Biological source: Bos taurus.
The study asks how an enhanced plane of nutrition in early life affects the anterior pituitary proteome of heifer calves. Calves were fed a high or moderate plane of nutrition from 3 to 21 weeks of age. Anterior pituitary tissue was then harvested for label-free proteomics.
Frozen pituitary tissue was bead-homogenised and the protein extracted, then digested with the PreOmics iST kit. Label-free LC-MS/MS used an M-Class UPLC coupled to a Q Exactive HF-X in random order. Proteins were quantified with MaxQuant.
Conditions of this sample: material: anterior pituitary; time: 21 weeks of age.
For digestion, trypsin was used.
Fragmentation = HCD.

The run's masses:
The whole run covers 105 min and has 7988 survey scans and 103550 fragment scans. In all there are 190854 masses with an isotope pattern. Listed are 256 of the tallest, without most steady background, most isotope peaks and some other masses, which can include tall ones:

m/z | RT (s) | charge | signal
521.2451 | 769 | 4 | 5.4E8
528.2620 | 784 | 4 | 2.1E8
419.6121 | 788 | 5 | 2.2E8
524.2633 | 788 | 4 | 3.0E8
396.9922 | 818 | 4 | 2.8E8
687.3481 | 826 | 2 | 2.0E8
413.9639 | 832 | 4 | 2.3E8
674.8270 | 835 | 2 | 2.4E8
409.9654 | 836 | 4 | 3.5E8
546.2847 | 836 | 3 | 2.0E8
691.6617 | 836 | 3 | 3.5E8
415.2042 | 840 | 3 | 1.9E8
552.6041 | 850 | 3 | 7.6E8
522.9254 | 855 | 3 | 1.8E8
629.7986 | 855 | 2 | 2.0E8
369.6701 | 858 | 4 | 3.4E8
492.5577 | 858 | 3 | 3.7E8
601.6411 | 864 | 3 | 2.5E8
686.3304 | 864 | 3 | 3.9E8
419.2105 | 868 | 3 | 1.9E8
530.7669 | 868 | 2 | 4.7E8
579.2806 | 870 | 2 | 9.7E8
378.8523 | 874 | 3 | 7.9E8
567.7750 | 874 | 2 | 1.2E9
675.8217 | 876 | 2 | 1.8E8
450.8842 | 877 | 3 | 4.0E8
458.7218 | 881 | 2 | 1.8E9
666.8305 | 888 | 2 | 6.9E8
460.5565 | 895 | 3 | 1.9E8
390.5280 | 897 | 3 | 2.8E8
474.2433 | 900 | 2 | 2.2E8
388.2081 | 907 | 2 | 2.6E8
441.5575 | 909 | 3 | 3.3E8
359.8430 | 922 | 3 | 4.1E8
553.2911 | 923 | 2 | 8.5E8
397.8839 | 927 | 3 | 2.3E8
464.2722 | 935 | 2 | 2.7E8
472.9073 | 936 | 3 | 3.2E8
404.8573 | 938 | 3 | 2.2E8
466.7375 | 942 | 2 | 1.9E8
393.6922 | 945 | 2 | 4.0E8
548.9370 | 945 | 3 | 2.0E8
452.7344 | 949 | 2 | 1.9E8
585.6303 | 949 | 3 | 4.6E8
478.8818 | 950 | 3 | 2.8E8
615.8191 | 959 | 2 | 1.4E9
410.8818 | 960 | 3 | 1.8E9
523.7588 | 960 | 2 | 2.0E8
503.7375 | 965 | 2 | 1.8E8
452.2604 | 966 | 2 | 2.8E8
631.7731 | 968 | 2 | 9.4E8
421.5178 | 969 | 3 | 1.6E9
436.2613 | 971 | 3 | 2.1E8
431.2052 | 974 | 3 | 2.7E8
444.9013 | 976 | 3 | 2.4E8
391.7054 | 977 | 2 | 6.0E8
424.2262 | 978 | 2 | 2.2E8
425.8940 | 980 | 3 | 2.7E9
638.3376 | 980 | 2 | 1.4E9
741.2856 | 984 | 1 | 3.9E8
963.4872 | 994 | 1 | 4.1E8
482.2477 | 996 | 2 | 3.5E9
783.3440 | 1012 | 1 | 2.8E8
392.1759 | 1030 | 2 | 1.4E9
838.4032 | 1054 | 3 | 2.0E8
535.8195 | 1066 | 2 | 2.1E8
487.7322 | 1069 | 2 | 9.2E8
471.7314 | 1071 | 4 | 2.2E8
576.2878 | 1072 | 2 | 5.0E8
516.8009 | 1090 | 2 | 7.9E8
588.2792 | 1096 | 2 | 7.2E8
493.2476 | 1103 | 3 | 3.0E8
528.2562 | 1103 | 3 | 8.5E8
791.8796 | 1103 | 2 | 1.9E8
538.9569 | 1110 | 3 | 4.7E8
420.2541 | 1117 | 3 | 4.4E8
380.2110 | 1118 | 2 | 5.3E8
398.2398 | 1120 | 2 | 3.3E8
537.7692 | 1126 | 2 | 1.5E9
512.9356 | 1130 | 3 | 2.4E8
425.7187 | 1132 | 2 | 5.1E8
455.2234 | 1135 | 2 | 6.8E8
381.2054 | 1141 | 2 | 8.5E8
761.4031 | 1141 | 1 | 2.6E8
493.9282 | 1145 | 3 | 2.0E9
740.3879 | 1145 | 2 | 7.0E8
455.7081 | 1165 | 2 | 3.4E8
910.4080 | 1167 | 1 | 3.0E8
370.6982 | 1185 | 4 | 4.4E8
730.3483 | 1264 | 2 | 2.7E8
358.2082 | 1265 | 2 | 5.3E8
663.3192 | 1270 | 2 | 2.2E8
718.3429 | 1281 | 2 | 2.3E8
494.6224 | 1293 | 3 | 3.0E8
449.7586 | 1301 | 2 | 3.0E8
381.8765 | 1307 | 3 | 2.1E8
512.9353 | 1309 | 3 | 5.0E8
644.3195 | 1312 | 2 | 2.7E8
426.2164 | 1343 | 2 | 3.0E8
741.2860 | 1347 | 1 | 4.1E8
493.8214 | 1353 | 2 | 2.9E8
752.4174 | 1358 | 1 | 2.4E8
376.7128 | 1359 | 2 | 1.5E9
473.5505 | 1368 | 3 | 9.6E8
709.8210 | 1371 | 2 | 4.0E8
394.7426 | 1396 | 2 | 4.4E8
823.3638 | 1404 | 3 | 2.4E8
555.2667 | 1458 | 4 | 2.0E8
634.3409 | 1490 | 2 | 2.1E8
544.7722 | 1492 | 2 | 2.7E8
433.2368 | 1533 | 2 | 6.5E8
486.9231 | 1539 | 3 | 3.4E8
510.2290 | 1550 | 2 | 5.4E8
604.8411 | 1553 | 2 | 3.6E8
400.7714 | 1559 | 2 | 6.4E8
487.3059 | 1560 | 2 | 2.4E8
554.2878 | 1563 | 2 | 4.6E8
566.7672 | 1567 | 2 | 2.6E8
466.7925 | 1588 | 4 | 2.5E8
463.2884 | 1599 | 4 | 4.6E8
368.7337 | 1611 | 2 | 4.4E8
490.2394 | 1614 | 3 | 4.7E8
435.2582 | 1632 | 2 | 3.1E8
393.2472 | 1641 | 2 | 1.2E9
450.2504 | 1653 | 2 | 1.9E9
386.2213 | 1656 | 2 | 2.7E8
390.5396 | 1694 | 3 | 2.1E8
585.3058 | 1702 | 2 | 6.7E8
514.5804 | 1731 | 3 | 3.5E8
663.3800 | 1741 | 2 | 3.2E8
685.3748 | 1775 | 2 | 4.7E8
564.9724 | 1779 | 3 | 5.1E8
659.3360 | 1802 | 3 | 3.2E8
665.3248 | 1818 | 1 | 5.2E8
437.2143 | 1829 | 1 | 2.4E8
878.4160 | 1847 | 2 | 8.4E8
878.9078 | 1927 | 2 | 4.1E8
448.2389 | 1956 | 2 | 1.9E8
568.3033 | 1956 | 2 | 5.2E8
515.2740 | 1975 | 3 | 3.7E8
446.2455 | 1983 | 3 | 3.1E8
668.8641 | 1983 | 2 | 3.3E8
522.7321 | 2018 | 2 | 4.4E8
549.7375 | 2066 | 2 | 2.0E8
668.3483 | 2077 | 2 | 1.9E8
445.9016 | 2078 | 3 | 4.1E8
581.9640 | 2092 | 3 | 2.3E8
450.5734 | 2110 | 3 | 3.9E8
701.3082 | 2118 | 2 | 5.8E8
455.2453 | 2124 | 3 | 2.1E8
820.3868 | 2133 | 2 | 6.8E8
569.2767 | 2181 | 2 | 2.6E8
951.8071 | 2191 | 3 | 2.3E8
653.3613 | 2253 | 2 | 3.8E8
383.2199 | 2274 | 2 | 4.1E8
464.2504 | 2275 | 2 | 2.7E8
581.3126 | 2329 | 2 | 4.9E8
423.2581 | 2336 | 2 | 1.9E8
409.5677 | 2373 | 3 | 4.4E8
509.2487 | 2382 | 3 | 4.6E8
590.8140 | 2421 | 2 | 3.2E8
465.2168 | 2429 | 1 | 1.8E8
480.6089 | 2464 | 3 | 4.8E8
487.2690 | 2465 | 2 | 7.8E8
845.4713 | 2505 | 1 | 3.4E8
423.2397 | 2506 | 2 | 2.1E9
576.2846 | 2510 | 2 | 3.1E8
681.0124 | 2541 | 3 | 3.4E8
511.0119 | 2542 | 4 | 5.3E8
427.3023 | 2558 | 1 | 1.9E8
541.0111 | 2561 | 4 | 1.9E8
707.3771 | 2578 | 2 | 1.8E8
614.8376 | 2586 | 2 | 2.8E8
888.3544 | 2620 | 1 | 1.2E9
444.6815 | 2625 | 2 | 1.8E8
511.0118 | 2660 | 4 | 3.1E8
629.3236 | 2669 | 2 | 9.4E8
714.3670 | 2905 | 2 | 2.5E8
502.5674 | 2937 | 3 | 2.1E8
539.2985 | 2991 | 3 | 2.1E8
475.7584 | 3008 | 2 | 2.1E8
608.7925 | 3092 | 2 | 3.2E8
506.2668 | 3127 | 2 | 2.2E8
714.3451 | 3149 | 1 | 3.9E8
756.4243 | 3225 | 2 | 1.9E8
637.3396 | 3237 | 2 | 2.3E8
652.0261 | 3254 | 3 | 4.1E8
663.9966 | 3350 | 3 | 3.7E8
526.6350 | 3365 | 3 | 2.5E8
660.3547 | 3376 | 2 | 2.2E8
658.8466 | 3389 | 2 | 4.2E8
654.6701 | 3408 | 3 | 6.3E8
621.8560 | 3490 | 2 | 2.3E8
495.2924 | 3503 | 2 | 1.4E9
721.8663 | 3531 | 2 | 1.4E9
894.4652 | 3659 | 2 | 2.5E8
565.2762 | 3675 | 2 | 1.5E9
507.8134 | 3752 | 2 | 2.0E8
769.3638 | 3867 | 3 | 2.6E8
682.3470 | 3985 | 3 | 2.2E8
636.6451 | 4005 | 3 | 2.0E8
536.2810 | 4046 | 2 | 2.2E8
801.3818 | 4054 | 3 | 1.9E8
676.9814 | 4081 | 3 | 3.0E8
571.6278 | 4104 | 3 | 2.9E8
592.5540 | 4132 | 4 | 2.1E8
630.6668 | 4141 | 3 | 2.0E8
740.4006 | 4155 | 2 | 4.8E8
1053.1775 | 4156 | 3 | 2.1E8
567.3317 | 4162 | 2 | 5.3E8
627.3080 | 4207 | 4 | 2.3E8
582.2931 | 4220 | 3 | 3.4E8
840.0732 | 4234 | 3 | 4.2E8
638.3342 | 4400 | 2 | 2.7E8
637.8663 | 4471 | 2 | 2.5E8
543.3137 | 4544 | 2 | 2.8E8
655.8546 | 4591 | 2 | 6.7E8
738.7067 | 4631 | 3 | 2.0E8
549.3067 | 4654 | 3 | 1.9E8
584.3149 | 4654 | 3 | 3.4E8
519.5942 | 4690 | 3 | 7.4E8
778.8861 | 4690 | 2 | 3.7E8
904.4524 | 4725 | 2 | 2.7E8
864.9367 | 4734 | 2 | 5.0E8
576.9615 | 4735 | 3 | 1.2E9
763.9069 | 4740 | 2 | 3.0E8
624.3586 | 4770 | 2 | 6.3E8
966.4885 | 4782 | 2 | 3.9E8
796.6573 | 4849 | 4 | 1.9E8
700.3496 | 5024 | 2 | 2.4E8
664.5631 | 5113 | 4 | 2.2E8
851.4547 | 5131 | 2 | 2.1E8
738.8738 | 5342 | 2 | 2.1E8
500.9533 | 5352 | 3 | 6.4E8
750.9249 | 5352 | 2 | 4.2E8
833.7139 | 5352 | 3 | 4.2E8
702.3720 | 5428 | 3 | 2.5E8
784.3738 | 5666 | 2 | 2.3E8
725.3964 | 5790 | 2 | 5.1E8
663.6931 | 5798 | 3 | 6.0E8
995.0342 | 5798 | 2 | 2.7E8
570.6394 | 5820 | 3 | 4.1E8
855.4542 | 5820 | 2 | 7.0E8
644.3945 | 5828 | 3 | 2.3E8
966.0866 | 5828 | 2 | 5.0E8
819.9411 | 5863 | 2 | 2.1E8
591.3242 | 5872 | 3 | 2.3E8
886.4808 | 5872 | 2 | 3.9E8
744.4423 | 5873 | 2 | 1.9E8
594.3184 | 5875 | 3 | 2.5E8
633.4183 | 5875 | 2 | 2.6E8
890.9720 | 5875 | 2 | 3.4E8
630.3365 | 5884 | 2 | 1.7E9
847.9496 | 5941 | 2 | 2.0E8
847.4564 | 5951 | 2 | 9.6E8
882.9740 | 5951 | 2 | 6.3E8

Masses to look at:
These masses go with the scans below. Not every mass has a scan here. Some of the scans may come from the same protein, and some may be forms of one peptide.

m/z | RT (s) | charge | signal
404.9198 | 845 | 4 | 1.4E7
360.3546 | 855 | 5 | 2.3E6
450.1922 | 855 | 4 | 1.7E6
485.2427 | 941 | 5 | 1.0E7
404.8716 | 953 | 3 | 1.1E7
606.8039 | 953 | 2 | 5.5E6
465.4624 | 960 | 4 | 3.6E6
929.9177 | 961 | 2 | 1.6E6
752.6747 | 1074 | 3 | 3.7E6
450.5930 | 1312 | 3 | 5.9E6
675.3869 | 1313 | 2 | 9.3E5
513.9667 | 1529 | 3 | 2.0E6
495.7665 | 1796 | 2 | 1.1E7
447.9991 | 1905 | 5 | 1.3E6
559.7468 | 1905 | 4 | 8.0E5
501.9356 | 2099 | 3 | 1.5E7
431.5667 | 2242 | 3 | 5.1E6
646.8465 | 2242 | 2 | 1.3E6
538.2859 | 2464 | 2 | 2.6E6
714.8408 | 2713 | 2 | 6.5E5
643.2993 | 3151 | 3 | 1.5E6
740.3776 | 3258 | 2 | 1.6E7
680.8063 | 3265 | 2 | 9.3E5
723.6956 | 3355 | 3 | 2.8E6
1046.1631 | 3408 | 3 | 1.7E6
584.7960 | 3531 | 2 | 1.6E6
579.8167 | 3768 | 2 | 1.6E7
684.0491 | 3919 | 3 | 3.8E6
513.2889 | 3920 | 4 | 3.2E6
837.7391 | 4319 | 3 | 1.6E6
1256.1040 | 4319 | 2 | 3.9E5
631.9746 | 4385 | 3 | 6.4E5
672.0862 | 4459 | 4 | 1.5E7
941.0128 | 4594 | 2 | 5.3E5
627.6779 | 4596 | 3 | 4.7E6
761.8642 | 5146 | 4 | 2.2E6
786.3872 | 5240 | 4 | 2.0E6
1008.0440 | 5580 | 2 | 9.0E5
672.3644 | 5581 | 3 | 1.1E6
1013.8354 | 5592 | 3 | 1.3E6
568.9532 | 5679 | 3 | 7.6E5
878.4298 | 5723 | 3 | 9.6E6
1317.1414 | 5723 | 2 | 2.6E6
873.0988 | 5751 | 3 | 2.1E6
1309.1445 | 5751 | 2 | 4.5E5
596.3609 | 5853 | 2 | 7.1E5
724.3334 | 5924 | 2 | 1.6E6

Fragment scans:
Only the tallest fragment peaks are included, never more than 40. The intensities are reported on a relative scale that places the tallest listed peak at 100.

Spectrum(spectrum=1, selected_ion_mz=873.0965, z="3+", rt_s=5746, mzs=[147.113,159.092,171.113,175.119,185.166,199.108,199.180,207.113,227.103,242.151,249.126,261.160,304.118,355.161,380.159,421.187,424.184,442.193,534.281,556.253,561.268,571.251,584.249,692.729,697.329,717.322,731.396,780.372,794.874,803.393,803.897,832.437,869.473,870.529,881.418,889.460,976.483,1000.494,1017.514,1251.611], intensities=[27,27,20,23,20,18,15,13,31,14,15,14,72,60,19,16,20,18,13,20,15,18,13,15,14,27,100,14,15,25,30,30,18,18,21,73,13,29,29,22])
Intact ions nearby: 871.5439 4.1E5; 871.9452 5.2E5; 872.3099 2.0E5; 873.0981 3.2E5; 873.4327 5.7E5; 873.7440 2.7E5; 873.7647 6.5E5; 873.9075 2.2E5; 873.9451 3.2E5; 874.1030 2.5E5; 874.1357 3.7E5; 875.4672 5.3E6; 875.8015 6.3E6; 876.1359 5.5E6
What it could be:
#1 YSFWLTTIPEQSFQGTPSADTLK (90%)
Protein: Collagen type IV alpha 2 chain (COL4A2, F1N7Q7)
Ion assignments:
y1	147.113
y7	731.396
y8	832.437
y9	889.460
y10	1017.514
y12	1251.611
y15²⁺	803.393
b4	584.249
b5	697.329
y10-NH3	1000.494
y15-NH3²⁺	794.874
b3-H2O	380.159
b6-H2O	780.372
b7-H2O	881.418
a4	556.253
int TP-CO	171.113
int TP	199.108
int PE	227.103
int PEQ	355.161
int SFW	421.187
int PEQS	442.193
int PEQSFQ	717.322
W immonium	159.092
y15²⁺ M+1	803.897

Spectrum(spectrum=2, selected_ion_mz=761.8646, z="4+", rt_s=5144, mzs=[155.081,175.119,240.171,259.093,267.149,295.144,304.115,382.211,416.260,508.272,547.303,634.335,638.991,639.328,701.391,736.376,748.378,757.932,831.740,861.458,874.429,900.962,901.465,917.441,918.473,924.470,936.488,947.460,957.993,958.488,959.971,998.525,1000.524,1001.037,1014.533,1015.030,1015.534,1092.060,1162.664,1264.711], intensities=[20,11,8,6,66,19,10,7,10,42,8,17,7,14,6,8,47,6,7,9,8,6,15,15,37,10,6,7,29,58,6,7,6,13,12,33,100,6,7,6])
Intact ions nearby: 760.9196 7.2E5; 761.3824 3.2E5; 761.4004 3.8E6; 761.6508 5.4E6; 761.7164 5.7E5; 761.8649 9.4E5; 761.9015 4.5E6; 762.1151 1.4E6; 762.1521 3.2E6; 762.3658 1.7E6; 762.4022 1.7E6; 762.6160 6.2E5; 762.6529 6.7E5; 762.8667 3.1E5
What it could be:
#1 FFEEVNDAAKNDMLERVEETTMQGLK (60%)
Protein: Very long-chain specific acyl-CoA dehydrogenase, mitochondrial (ACADVL, P48818), if the peptide is right
Ion assignments:
y16²⁺	947.460
y23³⁺	874.429
y24³⁺	917.441
b2	295.144
a2	267.149
Probably co-isolated: HLDRVDSILLTHIGDDNLPGINSMLQR/4 at m/z 761.40, with y1 175.119, y3 416.260, y4 547.303, y5 634.335, b6 736.376, y6 748.378, y7 861.458, b8 936.488, y9 1015.534, b10 1162.664

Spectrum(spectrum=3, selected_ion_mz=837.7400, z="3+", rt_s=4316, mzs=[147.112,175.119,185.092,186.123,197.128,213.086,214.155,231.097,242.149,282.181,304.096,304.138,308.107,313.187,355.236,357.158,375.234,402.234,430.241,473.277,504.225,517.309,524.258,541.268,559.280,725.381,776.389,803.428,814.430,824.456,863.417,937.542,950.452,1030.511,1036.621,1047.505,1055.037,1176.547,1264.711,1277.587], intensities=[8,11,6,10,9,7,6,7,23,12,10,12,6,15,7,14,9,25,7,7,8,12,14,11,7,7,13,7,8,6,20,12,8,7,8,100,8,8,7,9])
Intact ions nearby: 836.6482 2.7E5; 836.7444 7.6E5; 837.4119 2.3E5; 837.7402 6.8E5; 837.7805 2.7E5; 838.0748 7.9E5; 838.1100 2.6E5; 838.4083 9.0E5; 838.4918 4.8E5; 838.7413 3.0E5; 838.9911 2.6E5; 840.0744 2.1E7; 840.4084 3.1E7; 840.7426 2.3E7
What it could be:
#1 LASGETIAAFC(cam)LTEPSSGSDAASIR (90%)
Protein: Very long-chain specific acyl-CoA dehydrogenase, mitochondrial (ACADVL, P48818)
Ion assignments:
y1	175.119
y3	375.234
y5	517.309
y8	776.389
y9	863.417
y10	950.452
y11	1047.505
y11²⁺	524.258
y12	1176.547
y13	1277.587
b9	814.430
b8-H2O	725.381
int PS	185.092
int ET-H2O	213.086
int ET	231.097
int FC(cam)	308.107

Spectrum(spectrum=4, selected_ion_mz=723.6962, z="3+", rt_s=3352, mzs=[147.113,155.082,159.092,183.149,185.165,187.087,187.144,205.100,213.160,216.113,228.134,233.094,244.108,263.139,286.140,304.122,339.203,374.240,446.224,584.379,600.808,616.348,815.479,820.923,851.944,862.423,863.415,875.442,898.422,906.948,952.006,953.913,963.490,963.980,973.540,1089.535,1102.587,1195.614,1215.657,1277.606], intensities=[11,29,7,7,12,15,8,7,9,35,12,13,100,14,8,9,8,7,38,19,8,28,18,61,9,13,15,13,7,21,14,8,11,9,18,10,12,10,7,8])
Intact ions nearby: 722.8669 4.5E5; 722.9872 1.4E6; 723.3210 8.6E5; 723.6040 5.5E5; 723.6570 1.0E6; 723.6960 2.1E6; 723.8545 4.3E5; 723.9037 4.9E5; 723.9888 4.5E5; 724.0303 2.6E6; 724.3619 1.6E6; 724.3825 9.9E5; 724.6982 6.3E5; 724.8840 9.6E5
What it could be:
#1 GWIGDP(ox)GPQGRP(ox)GVFGLP(ox)GEK (30%)
Protein: Collagen type IV alpha 2 chain (COL4A2, F1N7Q7), if the peptide is right
Ion assignments:
y1	147.113
y4	446.224
y16²⁺	820.923
y18²⁺	906.948
y19²⁺	963.490
b2	244.108
b17²⁺	862.423
a2	216.113
int GP	155.082
int IGD	286.140
W immonium	159.092

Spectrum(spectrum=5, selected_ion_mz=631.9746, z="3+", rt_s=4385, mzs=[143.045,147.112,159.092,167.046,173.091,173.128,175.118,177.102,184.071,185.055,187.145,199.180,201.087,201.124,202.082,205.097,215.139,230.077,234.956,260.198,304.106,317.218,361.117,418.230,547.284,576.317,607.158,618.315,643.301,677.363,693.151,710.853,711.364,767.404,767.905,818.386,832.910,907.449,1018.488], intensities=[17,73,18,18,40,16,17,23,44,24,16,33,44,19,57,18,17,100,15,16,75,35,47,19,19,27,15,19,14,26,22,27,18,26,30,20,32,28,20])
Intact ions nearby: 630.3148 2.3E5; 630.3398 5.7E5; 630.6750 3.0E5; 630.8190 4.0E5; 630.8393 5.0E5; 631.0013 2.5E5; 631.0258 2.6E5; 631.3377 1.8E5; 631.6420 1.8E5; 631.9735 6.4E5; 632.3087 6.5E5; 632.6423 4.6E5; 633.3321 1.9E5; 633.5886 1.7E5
What it could be:
#1 NDMLERVEETTMQGLK (99%)
Protein: Very long-chain specific acyl-CoA dehydrogenase, mitochondrial (ACADVL, P48818)
Ion assignments:
y1	147.112
y2	260.198
y3	317.218
y5	576.317
y6	677.363
y8	907.449
y12²⁺	710.853
y13²⁺	767.404
y14²⁺	832.910
b2	230.077
b3	361.117
y9-H2O	1018.488
a2	202.082
y13²⁺ M+1	767.905

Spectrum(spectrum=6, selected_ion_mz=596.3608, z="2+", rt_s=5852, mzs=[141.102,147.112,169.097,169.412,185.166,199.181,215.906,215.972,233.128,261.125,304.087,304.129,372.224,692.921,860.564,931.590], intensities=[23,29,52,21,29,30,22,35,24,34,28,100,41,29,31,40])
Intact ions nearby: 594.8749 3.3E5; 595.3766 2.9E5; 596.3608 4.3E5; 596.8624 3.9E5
What it could be:
#1 YPAFILNLIK (90%)
Protein: Large ribosomal subunit protein bL20m (MRPL20, Q2TBR2)
Ion assignments:
y1	147.112
y7	860.564
y8	931.590
b2	261.125
a2	233.128

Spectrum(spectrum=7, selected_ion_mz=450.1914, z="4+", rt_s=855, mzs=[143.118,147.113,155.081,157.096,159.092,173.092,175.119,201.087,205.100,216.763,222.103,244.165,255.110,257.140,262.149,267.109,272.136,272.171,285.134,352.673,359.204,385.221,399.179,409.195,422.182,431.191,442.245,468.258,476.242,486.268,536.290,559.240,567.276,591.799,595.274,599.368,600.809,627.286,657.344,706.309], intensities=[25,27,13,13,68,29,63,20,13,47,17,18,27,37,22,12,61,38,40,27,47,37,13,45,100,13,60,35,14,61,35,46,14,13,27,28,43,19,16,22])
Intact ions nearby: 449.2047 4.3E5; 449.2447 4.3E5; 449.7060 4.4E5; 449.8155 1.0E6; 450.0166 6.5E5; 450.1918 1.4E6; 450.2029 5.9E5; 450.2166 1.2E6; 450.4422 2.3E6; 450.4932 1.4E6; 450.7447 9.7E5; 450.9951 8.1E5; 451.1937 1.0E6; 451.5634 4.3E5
What it could be:
#1 DRHWHEAC(cam)FHC(cam)SR (99%)
Protein: Four and a half LIM domains protein 2 (FHL2, Q2KI95)
Ion assignments:
y1	175.119
y2	262.149
y3	422.182
y4	559.240
y5	706.309
b2	272.136
b3	409.195
b3²⁺	205.100
b4	595.274
b6²⁺	431.191
b2-NH3	255.110
a4	567.276
W immonium	159.092

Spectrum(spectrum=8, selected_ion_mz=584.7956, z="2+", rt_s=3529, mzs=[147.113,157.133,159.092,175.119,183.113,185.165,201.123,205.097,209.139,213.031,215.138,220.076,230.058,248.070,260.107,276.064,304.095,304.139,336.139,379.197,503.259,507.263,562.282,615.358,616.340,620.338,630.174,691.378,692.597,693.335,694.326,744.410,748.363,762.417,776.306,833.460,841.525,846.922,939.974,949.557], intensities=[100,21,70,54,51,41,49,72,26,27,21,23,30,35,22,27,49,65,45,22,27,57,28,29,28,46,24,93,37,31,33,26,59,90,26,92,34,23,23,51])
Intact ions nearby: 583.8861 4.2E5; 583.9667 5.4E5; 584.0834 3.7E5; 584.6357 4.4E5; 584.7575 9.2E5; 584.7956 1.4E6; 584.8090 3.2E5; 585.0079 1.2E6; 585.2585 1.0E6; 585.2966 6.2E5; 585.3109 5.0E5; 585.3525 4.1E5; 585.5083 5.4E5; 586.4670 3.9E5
What it could be:
#1 FGMAAALAGTMK (99%)
Protein: Very long-chain specific acyl-CoA dehydrogenase, mitochondrial (ACADVL, P48818)
Ion assignments:
y1	147.113
y3	379.197
y5	507.263
y6	620.338
y7	691.378
y8	762.417
y9	833.460
b2	205.097
b3	336.139
y8-H2O	744.410
int GMA	260.107

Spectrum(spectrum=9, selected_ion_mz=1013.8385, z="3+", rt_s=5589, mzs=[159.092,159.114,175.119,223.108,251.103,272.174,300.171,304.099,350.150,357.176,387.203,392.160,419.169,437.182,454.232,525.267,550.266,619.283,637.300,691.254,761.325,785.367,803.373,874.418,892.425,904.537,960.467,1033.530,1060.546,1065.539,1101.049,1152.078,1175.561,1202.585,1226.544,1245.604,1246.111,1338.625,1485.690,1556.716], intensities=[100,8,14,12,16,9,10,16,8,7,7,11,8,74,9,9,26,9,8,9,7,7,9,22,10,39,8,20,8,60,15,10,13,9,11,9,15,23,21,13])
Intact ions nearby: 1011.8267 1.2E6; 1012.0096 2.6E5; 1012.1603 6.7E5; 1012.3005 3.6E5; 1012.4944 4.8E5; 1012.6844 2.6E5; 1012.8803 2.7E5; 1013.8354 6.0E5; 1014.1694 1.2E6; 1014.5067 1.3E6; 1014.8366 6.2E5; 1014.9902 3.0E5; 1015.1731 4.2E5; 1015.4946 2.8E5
What it could be:
#1 SYWLSTTAPLPMM(ox)PVAEEDIRPYISR (45%)
#2 SYWLSTTAPLPM(ox)MPVAEEDIRPYISR (45%)
These differ only in where the modification sits.
Protein: Collagen type IV alpha 2 chain (COL4A2, F1N7Q7)
Ion assignments under the best match:
y1	175.119
y7	904.537
y16²⁺	960.467
y18²⁺	1065.539
y19²⁺	1101.049
b2	251.103
b3	437.182
b4	550.266
b5	637.300
b3-H2O	419.169
b5-H2O	619.283
b8-H2O	892.425
a2	223.108
int WL-CO	272.174
int WL	300.171
int YW	350.150
int WLS	387.203
W immonium	159.092

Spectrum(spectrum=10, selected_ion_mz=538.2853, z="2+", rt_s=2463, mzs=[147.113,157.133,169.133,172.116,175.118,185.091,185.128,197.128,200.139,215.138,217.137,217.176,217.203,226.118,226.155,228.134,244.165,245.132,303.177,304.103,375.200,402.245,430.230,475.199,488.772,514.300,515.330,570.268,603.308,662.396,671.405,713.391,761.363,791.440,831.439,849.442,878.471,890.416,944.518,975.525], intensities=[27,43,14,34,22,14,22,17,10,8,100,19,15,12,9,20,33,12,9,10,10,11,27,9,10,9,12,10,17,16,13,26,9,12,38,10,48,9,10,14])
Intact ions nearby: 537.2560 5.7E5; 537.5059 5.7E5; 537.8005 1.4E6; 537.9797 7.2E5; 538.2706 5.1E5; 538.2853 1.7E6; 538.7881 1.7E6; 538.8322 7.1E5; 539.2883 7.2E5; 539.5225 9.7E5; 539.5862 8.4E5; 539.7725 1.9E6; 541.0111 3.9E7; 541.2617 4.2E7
What it could be:
#1 MLC(cam)VNTLPK (99%)
Protein: Family with sequence similarity 98 member A (FAM98A, F1N0S9)
Ion assignments:
y1	147.113
y2	244.165
y6	671.405
y7	831.439
y8	944.518
b2	245.132
y2-H2O	226.155
a2	217.137
int C(cam)VNT	475.199

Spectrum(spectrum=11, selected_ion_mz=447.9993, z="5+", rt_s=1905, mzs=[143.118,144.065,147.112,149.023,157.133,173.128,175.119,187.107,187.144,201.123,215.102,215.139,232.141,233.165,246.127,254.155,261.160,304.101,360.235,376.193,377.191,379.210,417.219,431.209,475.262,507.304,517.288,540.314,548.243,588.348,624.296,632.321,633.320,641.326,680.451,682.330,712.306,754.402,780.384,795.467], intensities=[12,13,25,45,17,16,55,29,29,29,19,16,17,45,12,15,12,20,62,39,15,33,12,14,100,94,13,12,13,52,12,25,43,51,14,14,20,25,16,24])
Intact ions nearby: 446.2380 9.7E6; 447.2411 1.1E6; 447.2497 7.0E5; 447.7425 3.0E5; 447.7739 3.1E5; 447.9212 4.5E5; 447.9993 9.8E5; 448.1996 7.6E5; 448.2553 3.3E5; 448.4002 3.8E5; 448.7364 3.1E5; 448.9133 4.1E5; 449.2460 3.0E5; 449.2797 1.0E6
What it could be:
#1 (ac)-TERFDC(cam)HHC(cam)EDSLFGRK (90%)
Protein: Four and a half LIM domains protein 2 (FHL2, Q2KI95)
Ion assignments:
y1	147.112
y3	360.235
y4	507.304
y4²⁺	254.155
b1	144.065

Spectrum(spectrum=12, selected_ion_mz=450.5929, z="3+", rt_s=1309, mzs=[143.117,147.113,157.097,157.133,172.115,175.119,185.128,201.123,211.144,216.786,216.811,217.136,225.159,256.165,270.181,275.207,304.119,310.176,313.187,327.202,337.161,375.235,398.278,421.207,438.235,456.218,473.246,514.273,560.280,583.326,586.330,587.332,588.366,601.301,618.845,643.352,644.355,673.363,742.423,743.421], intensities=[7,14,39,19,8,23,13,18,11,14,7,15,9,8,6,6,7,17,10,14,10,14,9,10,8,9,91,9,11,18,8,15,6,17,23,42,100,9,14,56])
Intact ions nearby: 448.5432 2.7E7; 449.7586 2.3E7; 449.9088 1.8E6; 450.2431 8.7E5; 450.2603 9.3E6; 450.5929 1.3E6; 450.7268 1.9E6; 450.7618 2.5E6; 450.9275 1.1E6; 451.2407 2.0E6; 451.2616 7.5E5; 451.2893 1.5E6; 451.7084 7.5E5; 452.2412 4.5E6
What it could be:
#1 IAIERGPVGPQGR (90%)
Protein: Collagen type IV alpha 2 chain (COL4A2, F1N7Q7)
Ion assignments:
y1	175.119
y5	514.273
y11²⁺	583.326
y12²⁺	618.845
b2	185.128
a2	157.133

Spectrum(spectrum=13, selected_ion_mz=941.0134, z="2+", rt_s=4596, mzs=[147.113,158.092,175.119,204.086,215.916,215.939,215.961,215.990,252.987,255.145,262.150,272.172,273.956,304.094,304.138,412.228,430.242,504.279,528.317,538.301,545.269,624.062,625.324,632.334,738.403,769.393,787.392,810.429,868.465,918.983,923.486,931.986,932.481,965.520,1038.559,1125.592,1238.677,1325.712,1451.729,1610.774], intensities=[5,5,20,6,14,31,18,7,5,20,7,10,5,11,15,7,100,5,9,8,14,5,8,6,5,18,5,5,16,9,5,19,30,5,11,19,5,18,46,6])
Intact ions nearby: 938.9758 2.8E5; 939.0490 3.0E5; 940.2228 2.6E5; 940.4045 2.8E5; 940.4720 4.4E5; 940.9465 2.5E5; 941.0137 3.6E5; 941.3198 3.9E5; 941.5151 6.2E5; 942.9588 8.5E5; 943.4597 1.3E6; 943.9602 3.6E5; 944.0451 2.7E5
What it could be:
#1 AGLGSGLSLSGIVHQELSR (99%)
Protein: Very long-chain specific acyl-CoA dehydrogenase, mitochondrial (ACADVL, P48818)
Ion assignments:
y1	175.119
y2	262.150
y4	504.279
y5	632.334
y6	769.393
y7	868.465
y9	1038.559
y10	1125.592
y11	1238.677
y12	1325.712
b17²⁺	810.429
y1-NH3	158.092
b7-H2O	538.301
b8-H2O	625.324
b9-H2O	738.403
precursor-NH3²⁺	932.481

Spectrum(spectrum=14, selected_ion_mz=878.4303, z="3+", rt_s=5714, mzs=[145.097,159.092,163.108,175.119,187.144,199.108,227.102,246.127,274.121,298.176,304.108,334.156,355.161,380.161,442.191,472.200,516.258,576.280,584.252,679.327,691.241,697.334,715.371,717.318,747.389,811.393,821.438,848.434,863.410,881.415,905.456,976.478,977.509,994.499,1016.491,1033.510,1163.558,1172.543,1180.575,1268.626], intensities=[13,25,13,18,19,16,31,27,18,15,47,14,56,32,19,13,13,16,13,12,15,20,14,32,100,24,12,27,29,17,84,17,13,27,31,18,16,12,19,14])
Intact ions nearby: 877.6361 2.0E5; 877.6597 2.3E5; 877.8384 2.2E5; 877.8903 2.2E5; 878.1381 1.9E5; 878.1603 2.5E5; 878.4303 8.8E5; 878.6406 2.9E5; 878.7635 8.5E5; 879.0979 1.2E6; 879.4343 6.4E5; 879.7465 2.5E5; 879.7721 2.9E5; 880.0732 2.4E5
What it could be:
#1 YSFWLTTIPEQSFQGTP(ox)SADTLK (35%)
Protein: Collagen type IV alpha 2 chain (COL4A2, F1N7Q7), if the peptide is right
Ion assignments:
y7	747.389
y8	848.434
y9	905.456
y10	1033.510
y11	1180.575
y15²⁺	811.393
b4	584.252
b5	697.334
y10-NH3	1016.491
y11-NH3	1163.558
b3-H2O	380.161
b5-H2O	679.327
b7-H2O	881.415
b8-H2O	994.499
int PE-CO	199.108
int PE	227.102
int FW	334.156
int PEQ	355.161
int PEQS	442.191
int PEQSFQ	717.318
W immonium	159.092

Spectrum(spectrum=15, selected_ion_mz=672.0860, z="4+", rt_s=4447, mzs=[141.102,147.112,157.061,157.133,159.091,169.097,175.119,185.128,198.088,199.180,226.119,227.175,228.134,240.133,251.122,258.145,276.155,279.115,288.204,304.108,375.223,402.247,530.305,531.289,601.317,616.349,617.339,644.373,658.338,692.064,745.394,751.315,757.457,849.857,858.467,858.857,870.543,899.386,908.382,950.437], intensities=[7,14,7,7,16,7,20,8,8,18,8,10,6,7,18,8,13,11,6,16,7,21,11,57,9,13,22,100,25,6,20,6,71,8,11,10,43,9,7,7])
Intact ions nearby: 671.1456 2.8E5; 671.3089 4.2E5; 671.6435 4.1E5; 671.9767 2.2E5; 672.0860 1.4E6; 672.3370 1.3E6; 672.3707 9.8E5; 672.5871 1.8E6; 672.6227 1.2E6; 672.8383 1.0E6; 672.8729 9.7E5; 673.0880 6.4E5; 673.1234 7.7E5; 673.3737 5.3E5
What it could be: no peptide assigned

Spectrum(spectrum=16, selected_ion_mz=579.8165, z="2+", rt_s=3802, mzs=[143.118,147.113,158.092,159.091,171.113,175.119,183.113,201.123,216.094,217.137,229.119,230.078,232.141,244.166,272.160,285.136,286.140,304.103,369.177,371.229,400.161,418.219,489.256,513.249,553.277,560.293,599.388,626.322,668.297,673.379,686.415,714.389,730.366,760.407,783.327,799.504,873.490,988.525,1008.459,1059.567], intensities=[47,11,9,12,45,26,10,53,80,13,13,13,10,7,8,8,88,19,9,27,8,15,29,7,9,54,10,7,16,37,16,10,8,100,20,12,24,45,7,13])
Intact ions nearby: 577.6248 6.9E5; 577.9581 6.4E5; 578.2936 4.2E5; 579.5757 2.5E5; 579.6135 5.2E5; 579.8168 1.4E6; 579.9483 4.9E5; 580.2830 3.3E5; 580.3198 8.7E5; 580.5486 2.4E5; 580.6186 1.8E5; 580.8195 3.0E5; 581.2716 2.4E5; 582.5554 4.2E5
What it could be:
#1 VADISLAAWGR (99%)
Protein: Adenosylhomocysteinase (AHCY, Q3MHL4)
Ion assignments:
y1	175.119
y2	232.141
y3	418.219
y4	489.256
y5	560.293
y6	673.379
y7	760.407
y8	873.490
y9	988.525
y10	1059.567
b2	171.113
b3	286.140
y1-NH3	158.092
a2	143.118
int IS-H2O	183.113
int IS	201.123
int DI	229.119
int SLA	272.160
W immonium	159.091
Probably co-isolated: FHDLLSQLDDQYSR/3 at m/z 579.61, with b2 285.136, b3 400.161, b4 513.249, y5 668.297, y6 783.327

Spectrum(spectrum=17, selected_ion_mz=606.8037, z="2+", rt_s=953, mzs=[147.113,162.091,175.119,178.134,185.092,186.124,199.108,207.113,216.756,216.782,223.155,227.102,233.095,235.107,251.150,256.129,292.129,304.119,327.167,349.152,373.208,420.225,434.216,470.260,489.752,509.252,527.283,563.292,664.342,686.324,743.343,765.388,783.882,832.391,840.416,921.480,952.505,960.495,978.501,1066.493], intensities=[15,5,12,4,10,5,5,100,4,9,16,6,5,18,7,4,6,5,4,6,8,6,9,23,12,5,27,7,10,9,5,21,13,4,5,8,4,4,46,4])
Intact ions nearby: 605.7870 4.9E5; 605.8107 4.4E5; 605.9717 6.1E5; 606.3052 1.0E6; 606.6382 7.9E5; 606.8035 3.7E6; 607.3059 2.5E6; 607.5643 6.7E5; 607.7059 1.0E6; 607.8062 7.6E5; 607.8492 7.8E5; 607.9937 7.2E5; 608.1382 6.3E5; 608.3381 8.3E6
What it could be:
#1 SFGGVTHGPPEK (99%)
Protein: Very long-chain specific acyl-CoA dehydrogenase, mitochondrial (ACADVL, P48818)
Ion assignments:
y1	147.113
y3	373.208
y4	470.260
y5	527.283
y6	664.342
y7	765.388
y9	921.480
y10	978.501
y10²⁺	489.752
y11²⁺	563.292
b2	235.107
b3	292.129
b4	349.152
b7	686.324
b8	743.343
b11	1066.493
y10-H2O	960.495
a2	207.113
int PE-CO	199.108
int PE	227.102

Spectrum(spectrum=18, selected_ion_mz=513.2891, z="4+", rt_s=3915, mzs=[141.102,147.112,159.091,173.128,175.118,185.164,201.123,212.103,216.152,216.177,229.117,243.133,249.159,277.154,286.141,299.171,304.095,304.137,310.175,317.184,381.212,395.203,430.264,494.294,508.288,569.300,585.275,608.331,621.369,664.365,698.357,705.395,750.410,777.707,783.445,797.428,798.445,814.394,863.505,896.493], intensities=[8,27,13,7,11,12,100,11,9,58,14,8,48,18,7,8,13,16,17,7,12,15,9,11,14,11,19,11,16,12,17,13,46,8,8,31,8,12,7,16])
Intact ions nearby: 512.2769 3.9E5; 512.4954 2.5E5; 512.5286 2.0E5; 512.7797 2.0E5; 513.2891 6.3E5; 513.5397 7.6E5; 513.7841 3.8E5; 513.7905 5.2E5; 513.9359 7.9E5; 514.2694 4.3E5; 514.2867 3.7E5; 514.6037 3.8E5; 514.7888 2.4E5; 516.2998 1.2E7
What it could be:
#1 KTSISFLSRPDLPNLAYK (99%)
Protein: Palmitoyl-protein thioesterase ABHD10, mitochondrial (ABHD10, Q5E9H9)
Ion assignments:
y1	147.112
y2	310.175
y3	381.212
y4	494.294
y5	608.331
y6	705.395
b3	317.184
b3²⁺	159.091
b4	430.264
b6	664.365
b3-H2O	299.171

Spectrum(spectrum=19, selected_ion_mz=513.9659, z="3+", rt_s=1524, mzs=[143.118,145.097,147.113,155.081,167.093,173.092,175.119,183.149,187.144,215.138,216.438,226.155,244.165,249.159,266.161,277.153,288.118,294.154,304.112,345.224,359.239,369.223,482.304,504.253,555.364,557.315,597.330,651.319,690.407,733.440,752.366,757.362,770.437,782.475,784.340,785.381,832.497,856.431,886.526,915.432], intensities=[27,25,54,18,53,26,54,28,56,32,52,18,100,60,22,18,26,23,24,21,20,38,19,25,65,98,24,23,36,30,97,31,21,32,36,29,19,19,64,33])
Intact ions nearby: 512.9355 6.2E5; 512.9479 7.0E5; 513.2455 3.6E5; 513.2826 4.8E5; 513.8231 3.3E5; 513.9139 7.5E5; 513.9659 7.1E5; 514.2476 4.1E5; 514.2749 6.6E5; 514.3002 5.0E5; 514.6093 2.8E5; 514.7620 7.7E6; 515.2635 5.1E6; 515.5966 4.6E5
What it could be: not identified

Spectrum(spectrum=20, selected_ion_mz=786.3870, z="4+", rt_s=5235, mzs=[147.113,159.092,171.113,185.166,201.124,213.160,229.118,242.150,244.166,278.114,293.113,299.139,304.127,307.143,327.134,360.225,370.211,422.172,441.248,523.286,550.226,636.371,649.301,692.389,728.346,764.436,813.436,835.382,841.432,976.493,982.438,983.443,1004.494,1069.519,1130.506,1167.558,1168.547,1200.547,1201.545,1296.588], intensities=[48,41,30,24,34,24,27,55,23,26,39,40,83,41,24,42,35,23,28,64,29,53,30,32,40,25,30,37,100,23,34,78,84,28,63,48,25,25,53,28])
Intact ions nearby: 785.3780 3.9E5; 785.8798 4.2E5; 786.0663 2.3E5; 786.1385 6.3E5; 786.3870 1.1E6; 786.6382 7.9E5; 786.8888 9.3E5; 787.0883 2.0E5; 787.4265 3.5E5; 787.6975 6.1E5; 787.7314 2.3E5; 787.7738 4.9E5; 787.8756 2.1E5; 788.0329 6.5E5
What it could be:
#1 GRWPGSSLYYEVEILSHDSNSQLYNVK with an M+1 precursor (85%)
#2 GRWPGSSLYYEVEILSHDSN(deam)SQLYNVK (5%)
Deamidation and a 13C precursor both add about 1 Da.
Protein: Delta(14)-sterol reductase LBR (LBR, A0AAA9TNW6)
Ion assignments under the best match:
y1	147.113
y3	360.225
y4	523.286
y5	636.371
y6	764.436
y18²⁺	1069.519
b7	728.346
b8	841.432
b9	1004.494
b10	1167.558
a8	813.436
a9	976.493
W immonium	159.092

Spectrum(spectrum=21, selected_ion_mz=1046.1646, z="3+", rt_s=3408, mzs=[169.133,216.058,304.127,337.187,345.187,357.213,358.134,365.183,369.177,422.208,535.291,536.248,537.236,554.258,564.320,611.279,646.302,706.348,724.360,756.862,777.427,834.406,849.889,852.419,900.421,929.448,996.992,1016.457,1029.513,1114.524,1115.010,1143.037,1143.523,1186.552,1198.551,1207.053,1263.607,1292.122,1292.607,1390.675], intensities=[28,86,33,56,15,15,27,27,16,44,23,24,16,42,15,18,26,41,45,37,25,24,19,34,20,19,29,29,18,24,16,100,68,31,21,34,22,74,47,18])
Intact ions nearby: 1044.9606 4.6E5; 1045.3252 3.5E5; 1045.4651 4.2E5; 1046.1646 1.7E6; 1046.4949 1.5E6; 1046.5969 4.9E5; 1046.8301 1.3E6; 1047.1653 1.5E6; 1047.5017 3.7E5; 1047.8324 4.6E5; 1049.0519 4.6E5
What it could be:
#1 GDQGPVGLQGPVGFEGEP(ox)GRP(ox)GSP(ox)GLP(ox)GMP(ox)GR (35%)
Protein: Collagen type IV alpha 2 chain (COL4A2, F1N7Q7), if the peptide is right
Ion assignments:
y3	345.187
y6	646.302
y9	929.448
y12	1186.552
y15²⁺	756.862
y17²⁺	849.889
y20²⁺	1016.457
y22²⁺	1114.524
y23²⁺	1143.037
y24²⁺	1207.053
y25²⁺	1263.607
y26²⁺	1292.122
b4	358.134
b6	554.258
b7	611.279
b8	724.360
b9	852.419
y24-NH3²⁺	1198.551
b6-H2O	536.248
b6-NH3	537.236
b8-H2O	706.348
b9-H2O	834.406
b14-NH3	1292.607

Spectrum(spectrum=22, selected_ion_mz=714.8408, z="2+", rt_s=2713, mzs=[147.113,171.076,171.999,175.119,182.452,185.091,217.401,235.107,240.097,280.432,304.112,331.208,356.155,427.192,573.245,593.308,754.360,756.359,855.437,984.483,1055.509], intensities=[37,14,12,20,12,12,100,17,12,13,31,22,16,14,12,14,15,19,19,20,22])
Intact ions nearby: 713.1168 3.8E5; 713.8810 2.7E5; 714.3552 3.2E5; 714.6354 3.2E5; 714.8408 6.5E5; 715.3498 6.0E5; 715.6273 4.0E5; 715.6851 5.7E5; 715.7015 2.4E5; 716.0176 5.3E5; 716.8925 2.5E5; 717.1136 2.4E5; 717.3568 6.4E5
What it could be:
#1 ASNTAEVYFDGVR (99%)
Protein: Very long-chain specific acyl-CoA dehydrogenase, mitochondrial (ACADVL, P48818)
Ion assignments:
y1	175.119
y3	331.208
y5	593.308
y6	756.359
y7	855.437
y8	984.483
y9	1055.509
b4-H2O	356.155
b5-H2O	427.192

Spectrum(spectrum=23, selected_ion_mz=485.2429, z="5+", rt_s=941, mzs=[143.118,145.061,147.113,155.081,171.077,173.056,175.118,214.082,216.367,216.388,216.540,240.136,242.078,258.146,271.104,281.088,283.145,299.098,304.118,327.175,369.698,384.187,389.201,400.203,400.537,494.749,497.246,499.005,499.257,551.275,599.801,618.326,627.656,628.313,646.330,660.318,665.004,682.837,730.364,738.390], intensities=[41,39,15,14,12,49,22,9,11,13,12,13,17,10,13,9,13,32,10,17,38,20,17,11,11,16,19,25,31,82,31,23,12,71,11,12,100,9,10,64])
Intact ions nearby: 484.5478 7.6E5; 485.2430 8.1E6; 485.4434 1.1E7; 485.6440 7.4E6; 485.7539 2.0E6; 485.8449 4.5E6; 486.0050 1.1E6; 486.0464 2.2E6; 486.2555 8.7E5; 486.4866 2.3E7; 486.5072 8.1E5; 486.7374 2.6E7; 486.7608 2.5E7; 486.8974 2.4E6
What it could be:
#1 GDSGLP(ox)GRP(ox)GP(ox)KGPP(ox)GERGPP(ox)GFR (35%)
Protein: Collagen type IV alpha 2 chain (COL4A2, F1N7Q7), if the peptide is right
Ion assignments:
y1	175.118
y6	646.330
y9²⁺	494.749
y10²⁺	551.275
y11²⁺	599.801
y11³⁺	400.203
y12²⁺	628.313
y19³⁺	665.004
b2	173.056
b3-H2O	242.078
b4-H2O	299.098
a2	145.061
int GP	155.081
int P(ox)G	171.077
int SGL-H2O	240.136
int SGL	258.146
int P(ox)GR	327.175
int P(ox)GRP(ox)G	497.246
y11³⁺ M+1	400.537

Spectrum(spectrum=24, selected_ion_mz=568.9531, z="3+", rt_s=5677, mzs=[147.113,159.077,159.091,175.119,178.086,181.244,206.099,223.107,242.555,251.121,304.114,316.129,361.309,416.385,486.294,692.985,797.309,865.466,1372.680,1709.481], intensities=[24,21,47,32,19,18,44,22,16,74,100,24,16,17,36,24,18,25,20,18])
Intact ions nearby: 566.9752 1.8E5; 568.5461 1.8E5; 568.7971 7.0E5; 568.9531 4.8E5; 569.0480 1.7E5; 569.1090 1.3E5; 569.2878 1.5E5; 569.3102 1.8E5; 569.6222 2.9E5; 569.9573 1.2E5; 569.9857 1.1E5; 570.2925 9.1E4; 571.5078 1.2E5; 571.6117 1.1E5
What it could be: no reliable match

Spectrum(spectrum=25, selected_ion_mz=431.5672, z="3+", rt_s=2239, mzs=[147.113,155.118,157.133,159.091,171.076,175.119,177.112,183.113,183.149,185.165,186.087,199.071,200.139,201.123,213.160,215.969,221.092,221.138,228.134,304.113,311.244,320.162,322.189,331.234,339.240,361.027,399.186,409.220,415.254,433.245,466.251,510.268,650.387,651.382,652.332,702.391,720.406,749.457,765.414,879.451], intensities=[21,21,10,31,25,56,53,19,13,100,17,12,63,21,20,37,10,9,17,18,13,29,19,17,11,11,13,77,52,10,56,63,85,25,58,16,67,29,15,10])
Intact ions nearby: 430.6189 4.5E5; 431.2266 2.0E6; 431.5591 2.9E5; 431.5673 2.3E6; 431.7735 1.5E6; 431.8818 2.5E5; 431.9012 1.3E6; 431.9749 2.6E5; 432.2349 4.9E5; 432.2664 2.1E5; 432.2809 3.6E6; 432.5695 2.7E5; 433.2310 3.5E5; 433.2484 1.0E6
What it could be:
#1 ESDIKPLTSFR (99%)
Protein: Delta(14)-sterol reductase LBR (LBR, A0AAA9TNW6)
Ion assignments:
y1	175.119
y2	322.189
y3	409.220
y4	510.268
y6	720.406
y6-H2O	702.391
b2-H2O	199.071
b6-H2O	652.332
b7-H2O	765.414
a3	304.113
int IKP	339.240

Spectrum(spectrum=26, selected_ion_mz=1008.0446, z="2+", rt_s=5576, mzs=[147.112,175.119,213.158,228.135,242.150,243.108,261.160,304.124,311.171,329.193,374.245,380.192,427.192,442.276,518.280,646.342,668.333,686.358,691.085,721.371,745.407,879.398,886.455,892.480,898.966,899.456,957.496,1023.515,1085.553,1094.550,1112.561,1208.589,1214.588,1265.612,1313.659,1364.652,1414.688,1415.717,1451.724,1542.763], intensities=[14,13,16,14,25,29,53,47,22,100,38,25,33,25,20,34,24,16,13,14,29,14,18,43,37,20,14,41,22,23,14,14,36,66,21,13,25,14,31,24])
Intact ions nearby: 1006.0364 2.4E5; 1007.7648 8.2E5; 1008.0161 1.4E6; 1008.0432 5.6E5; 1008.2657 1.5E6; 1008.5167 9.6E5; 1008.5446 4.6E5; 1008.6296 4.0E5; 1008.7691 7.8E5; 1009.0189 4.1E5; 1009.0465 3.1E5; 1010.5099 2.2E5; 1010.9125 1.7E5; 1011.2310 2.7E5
What it could be:
#1 LFLVQTVEQASLEDIPGR (99%)
Protein: Latexin (LXN, A0AAA9T613)
Ion assignments:
y1	175.119
y3	329.193
y4	442.276
y6	686.358
y8	886.455
y9	957.496
y10	1085.553
y11	1214.588
y12	1313.659
y14	1542.763
b2	261.160
b3	374.245
y6-H2O	668.333
Probably co-isolated: EIHHSFQHLLQALNQPSNQLQLSVGNAMFVQEELK/4 at m/z 1007.77, with y1 147.112, b3 380.192, y4 518.280, y5 646.342, y6 745.407, y7 892.480, y8 1023.515, y9 1094.550, y10 1208.589, y11 1265.612

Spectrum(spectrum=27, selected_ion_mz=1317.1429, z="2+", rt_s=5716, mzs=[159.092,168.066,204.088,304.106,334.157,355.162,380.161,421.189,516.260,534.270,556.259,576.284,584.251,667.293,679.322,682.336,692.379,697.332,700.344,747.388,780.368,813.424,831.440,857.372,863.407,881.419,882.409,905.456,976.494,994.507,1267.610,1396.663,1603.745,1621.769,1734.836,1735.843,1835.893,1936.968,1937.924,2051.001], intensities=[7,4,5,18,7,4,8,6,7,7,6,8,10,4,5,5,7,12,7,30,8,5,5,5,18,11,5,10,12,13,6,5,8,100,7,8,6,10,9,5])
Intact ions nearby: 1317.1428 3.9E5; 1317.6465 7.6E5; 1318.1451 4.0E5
What it could be:
#1 YSFWLTTIPEQSFQGTP(ox)SADTLK (35%)
Protein: Collagen type IV alpha 2 chain (COL4A2, F1N7Q7), if the peptide is right
Ion assignments:
y7	747.388
y9	905.456
y12	1267.610
y15	1621.769
y16	1734.836
y17	1835.893
y18	1936.968
b4	584.251
b5	697.332
y15-H2O	1603.745
b3-H2O	380.161
b5-H2O	679.322
b6-H2O	780.368
b7-H2O	881.419
b8-H2O	994.507
a4	556.259
int FW	334.157
int PEQ	355.162
int SFW	421.189
int SFWL	534.270
W immonium	159.092
y16 M+1	1735.843

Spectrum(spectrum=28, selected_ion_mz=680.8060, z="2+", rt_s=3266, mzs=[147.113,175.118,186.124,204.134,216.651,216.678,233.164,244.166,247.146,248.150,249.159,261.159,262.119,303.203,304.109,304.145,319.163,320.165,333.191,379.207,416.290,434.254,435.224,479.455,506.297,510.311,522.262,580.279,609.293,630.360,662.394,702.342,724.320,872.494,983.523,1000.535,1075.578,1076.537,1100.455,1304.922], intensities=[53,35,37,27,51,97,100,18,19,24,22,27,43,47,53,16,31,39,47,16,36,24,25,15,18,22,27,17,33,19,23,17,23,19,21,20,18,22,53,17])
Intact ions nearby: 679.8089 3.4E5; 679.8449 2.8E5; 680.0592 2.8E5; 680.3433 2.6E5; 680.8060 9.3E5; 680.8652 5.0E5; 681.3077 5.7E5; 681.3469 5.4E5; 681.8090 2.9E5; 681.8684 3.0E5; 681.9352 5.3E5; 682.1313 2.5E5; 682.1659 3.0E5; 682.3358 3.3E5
What it could be:
#1 FLDNFDSPYDK (99%)
Protein: Calcyphosine like (CAPSL, F1MV68)
Ion assignments:
y1	147.113
y4	522.262
y5	609.293
y6	724.320
y9	1100.455
b2	261.159
a2	233.164

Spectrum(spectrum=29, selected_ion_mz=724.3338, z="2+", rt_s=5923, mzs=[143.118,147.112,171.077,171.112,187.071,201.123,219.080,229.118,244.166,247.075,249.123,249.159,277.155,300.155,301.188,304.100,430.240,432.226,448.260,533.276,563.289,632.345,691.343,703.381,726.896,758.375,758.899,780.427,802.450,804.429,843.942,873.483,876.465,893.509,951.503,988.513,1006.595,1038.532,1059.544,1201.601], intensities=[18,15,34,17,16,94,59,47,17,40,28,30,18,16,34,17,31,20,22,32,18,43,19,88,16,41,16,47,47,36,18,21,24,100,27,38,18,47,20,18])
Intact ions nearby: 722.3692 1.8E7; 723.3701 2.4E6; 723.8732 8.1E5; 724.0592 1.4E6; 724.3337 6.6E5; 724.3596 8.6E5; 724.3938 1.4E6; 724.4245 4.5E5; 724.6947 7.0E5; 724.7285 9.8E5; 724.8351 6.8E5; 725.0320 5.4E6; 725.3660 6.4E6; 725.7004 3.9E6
What it could be:
#1 DMYSFLQDMGLK (99%)
Protein: Alpha-2-macroglobulin (A2M, Q7SIH1)
Ion assignments:
y1	147.112
y4	448.260
y5	563.289
y6	691.343
y7	804.429
y8	951.503
y9	1038.532
y10	1201.601
b2	247.075
a2	219.080

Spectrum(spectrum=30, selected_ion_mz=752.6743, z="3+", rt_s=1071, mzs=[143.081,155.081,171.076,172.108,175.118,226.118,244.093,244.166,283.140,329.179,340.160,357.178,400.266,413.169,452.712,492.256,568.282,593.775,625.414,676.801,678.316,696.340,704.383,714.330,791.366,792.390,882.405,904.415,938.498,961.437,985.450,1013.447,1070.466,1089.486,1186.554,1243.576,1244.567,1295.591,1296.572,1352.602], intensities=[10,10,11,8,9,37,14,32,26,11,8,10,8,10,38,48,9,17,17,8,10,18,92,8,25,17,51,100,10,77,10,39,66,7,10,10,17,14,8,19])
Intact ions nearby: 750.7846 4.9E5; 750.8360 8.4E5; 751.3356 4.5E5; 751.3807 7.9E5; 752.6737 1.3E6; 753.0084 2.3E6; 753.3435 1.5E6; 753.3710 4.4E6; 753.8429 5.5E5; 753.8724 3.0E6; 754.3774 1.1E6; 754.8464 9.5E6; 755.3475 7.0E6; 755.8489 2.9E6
What it could be:
#1 RGP(ox)P(ox)GAQGEMGPQGP(ox)P(ox)GEP(ox)GFR (70%)
Protein: Collagen type IV alpha 2 chain (COL4A2, F1N7Q7), if the peptide is right
Ion assignments:
y1	175.118
y4	492.256
y6	678.316
y7	791.366
y8	904.415
y8²⁺	452.712
y9	961.437
y10	1089.486
y11	1186.554
y11²⁺	593.775
y12	1243.576
b6	568.282
b7	696.340
b9	882.405
b10	1013.447
b11	1070.466
b13	1295.591
b14	1352.602
b14²⁺	676.801
b7-NH3²⁺	340.160
a10	985.450
int GP(ox)-CO	143.081
int GP	155.081
int GP(ox)	171.076
int PQ	226.118
int GPQ	283.140
int P(ox)P(ox)GE	413.169

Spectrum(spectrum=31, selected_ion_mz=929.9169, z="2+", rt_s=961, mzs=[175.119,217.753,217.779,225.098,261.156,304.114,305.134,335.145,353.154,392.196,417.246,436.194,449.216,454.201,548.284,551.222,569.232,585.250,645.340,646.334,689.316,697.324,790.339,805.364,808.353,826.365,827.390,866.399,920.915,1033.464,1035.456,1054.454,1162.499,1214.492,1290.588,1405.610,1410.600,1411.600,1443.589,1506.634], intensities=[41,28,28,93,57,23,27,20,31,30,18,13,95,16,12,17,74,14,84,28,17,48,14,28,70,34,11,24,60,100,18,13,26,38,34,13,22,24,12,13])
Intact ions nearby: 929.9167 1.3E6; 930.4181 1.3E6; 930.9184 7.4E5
What it could be:
#1 HSQTDKEPMC(cam)PVGMNK (99%)
Protein: Collagen type IV alpha 2 chain (COL4A2, F1N7Q7)
Ion assignments:
y2	261.156
y3	392.196
y4	449.216
y5	548.284
y6	645.340
y7	805.364
y9	1033.464
y10	1162.499
y11	1290.588
y12	1405.610
b2	225.098
b3	353.154
b4	454.201
b5	569.232
b6	697.324
b7	826.365
b9	1054.454
b10	1214.492
b12	1410.600
b3-H2O	335.145
b4-H2O	436.194
b5-H2O	551.222
b7-H2O	808.353
precursor-H2O²⁺	920.915
int PMC(cam)PV	585.250
b12 M+1	1411.600

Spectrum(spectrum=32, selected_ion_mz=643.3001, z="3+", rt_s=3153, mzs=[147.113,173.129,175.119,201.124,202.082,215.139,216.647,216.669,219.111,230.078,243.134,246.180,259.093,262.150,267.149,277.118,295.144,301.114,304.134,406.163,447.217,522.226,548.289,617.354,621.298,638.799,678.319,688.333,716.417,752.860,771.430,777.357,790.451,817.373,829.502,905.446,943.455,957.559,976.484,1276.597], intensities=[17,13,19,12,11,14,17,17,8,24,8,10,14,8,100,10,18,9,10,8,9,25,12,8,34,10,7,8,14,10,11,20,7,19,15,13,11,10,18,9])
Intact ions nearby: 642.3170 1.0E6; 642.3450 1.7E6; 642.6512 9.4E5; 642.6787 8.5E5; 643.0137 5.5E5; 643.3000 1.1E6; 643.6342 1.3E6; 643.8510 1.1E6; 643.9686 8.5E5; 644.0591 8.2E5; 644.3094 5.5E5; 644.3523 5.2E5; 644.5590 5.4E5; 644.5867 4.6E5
What it could be:
#1 FFEEVNDAAKNDMLER (99%)
Protein: Very long-chain specific acyl-CoA dehydrogenase, mitochondrial (ACADVL, P48818)
Ion assignments:
y1	175.119
y4	548.289
y6	777.357
y7	905.446
y8	976.484
y11	1276.597
y11²⁺	638.799
y12²⁺	688.333
y13²⁺	752.860
y14²⁺	817.373
b2	295.144
a2	267.149
int ND-CO	202.082
int LE-CO	215.139
int ND	230.078
int LE	243.134
int EE	259.093
int FE	277.118
int NDA	301.114
int FEE	406.163

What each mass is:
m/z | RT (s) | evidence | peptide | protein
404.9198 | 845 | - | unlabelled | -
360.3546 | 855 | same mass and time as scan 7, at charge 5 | DRHWHEAC(cam)FHC(cam)SR | FHL2
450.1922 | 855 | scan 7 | DRHWHEAC(cam)FHC(cam)SR | FHL2
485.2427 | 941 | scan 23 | GDSGLP(ox)GRP(ox)GP(ox)KGPP(ox)GERGPP(ox)GFR (only a guess) | COL4A2, if the peptide is right
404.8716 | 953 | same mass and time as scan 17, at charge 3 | SFGGVTHGPPEK | ACADVL
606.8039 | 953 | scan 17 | SFGGVTHGPPEK | ACADVL
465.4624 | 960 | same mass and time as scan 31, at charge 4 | HSQTDKEPMC(cam)PVGMNK | COL4A2
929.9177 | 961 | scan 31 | HSQTDKEPMC(cam)PVGMNK | COL4A2
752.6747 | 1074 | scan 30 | RGP(ox)P(ox)GAQGEMGPQGP(ox)P(ox)GEP(ox)GFR (uncertain) | COL4A2, if the peptide is right
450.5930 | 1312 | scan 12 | IAIERGPVGPQGR | COL4A2
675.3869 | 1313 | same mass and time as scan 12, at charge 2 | IAIERGPVGPQGR | COL4A2
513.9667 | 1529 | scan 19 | unlabelled | -
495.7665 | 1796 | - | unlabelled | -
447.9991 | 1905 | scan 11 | (ac)-TERFDC(cam)HHC(cam)EDSLFGRK | FHL2
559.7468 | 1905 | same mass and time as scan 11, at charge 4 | (ac)-TERFDC(cam)HHC(cam)EDSLFGRK | FHL2
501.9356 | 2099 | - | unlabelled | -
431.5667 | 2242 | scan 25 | ESDIKPLTSFR | LBR
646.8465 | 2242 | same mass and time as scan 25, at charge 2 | ESDIKPLTSFR | LBR
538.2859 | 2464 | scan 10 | MLC(cam)VNTLPK | FAM98A
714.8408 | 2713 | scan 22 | ASNTAEVYFDGVR | ACADVL
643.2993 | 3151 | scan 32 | FFEEVNDAAKNDMLER | ACADVL
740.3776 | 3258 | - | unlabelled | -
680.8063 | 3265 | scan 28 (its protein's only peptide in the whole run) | FLDNFDSPYDK | CAPSL (rests on one peptide)
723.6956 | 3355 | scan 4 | GWIGDP(ox)GPQGRP(ox)GVFGLP(ox)GEK (only a guess) | COL4A2, if the peptide is right
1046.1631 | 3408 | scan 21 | GDQGPVGLQGPVGFEGEP(ox)GRP(ox)GSP(ox)GLP(ox)GMP(ox)GR (only a guess) | COL4A2, if the peptide is right
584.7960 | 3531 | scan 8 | FGMAAALAGTMK | ACADVL
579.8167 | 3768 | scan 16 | VADISLAAWGR | AHCY
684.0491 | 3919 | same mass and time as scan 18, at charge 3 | KTSISFLSRPDLPNLAYK | ABHD10
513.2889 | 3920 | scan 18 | KTSISFLSRPDLPNLAYK | ABHD10
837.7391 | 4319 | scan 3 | LASGETIAAFC(cam)LTEPSSGSDAASIR | ACADVL
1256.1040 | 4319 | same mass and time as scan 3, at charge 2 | LASGETIAAFC(cam)LTEPSSGSDAASIR | ACADVL
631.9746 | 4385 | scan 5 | NDMLERVEETTMQGLK | ACADVL
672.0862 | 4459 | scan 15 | unlabelled | -
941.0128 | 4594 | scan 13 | AGLGSGLSLSGIVHQELSR | ACADVL
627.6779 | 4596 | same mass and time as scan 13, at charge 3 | AGLGSGLSLSGIVHQELSR | ACADVL
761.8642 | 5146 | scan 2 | FFEEVNDAAKNDMLERVEETTMQGLK (uncertain) | ACADVL, if the peptide is right
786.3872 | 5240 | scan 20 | GRWPGSSLYYEVEILSHDSNSQLYNVK with an M+1 precursor | LBR
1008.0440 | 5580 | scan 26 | LFLVQTVEQASLEDIPGR | LXN
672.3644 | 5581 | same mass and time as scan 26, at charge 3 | LFLVQTVEQASLEDIPGR | LXN
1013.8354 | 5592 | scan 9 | SYWLSTTAPLPMM(ox)PVAEEDIRPYISR (site uncertain) | COL4A2
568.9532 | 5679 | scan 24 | unlabelled | -
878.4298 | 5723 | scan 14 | YSFWLTTIPEQSFQGTP(ox)SADTLK (only a guess) | COL4A2, if the peptide is right
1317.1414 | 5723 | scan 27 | YSFWLTTIPEQSFQGTP(ox)SADTLK (only a guess) | COL4A2, if the peptide is right
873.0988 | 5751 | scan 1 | YSFWLTTIPEQSFQGTPSADTLK | COL4A2
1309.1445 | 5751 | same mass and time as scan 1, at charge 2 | YSFWLTTIPEQSFQGTPSADTLK | COL4A2
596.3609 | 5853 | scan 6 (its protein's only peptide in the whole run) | YPAFILNLIK | MRPL20 (rests on one peptide)
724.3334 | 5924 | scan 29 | DMYSFLQDMGLK | A2M

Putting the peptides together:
- Scans 1, 9, 12 and 31: 4 peptides of Collagen type IV alpha 2 chain (COL4A2, F1N7Q7). These scans cover residues 1395-1407, 1493-1508, 1562-1587 and 1670-1692 of its 1710 residues. Scans 4, 14, 21, 23, 27 and 30 may belong here too.
- Scans 3, 5, 8, 13, 17, 22 and 32: 7 peptides of Very long-chain specific acyl-CoA dehydrogenase, mitochondrial (ACADVL, P48818). These scans cover residues 112-137, 205-229, 287-298, 304-316, 342-353 and 513-531 of its 655 residues. Scan 2 may belong here too.
- Scans 7 and 11: 2 peptides of Four and a half LIM domains protein 2 (FHL2, Q2KI95). These scans cover residues 2-18 and 58-70 of its 279 residues.
- Scans 20 and 25: 2 peptides of Delta(14)-sterol reductase LBR (LBR, A0AAA9TNW6). These scans cover residues 32-58 and 69-79 of its 639 residues.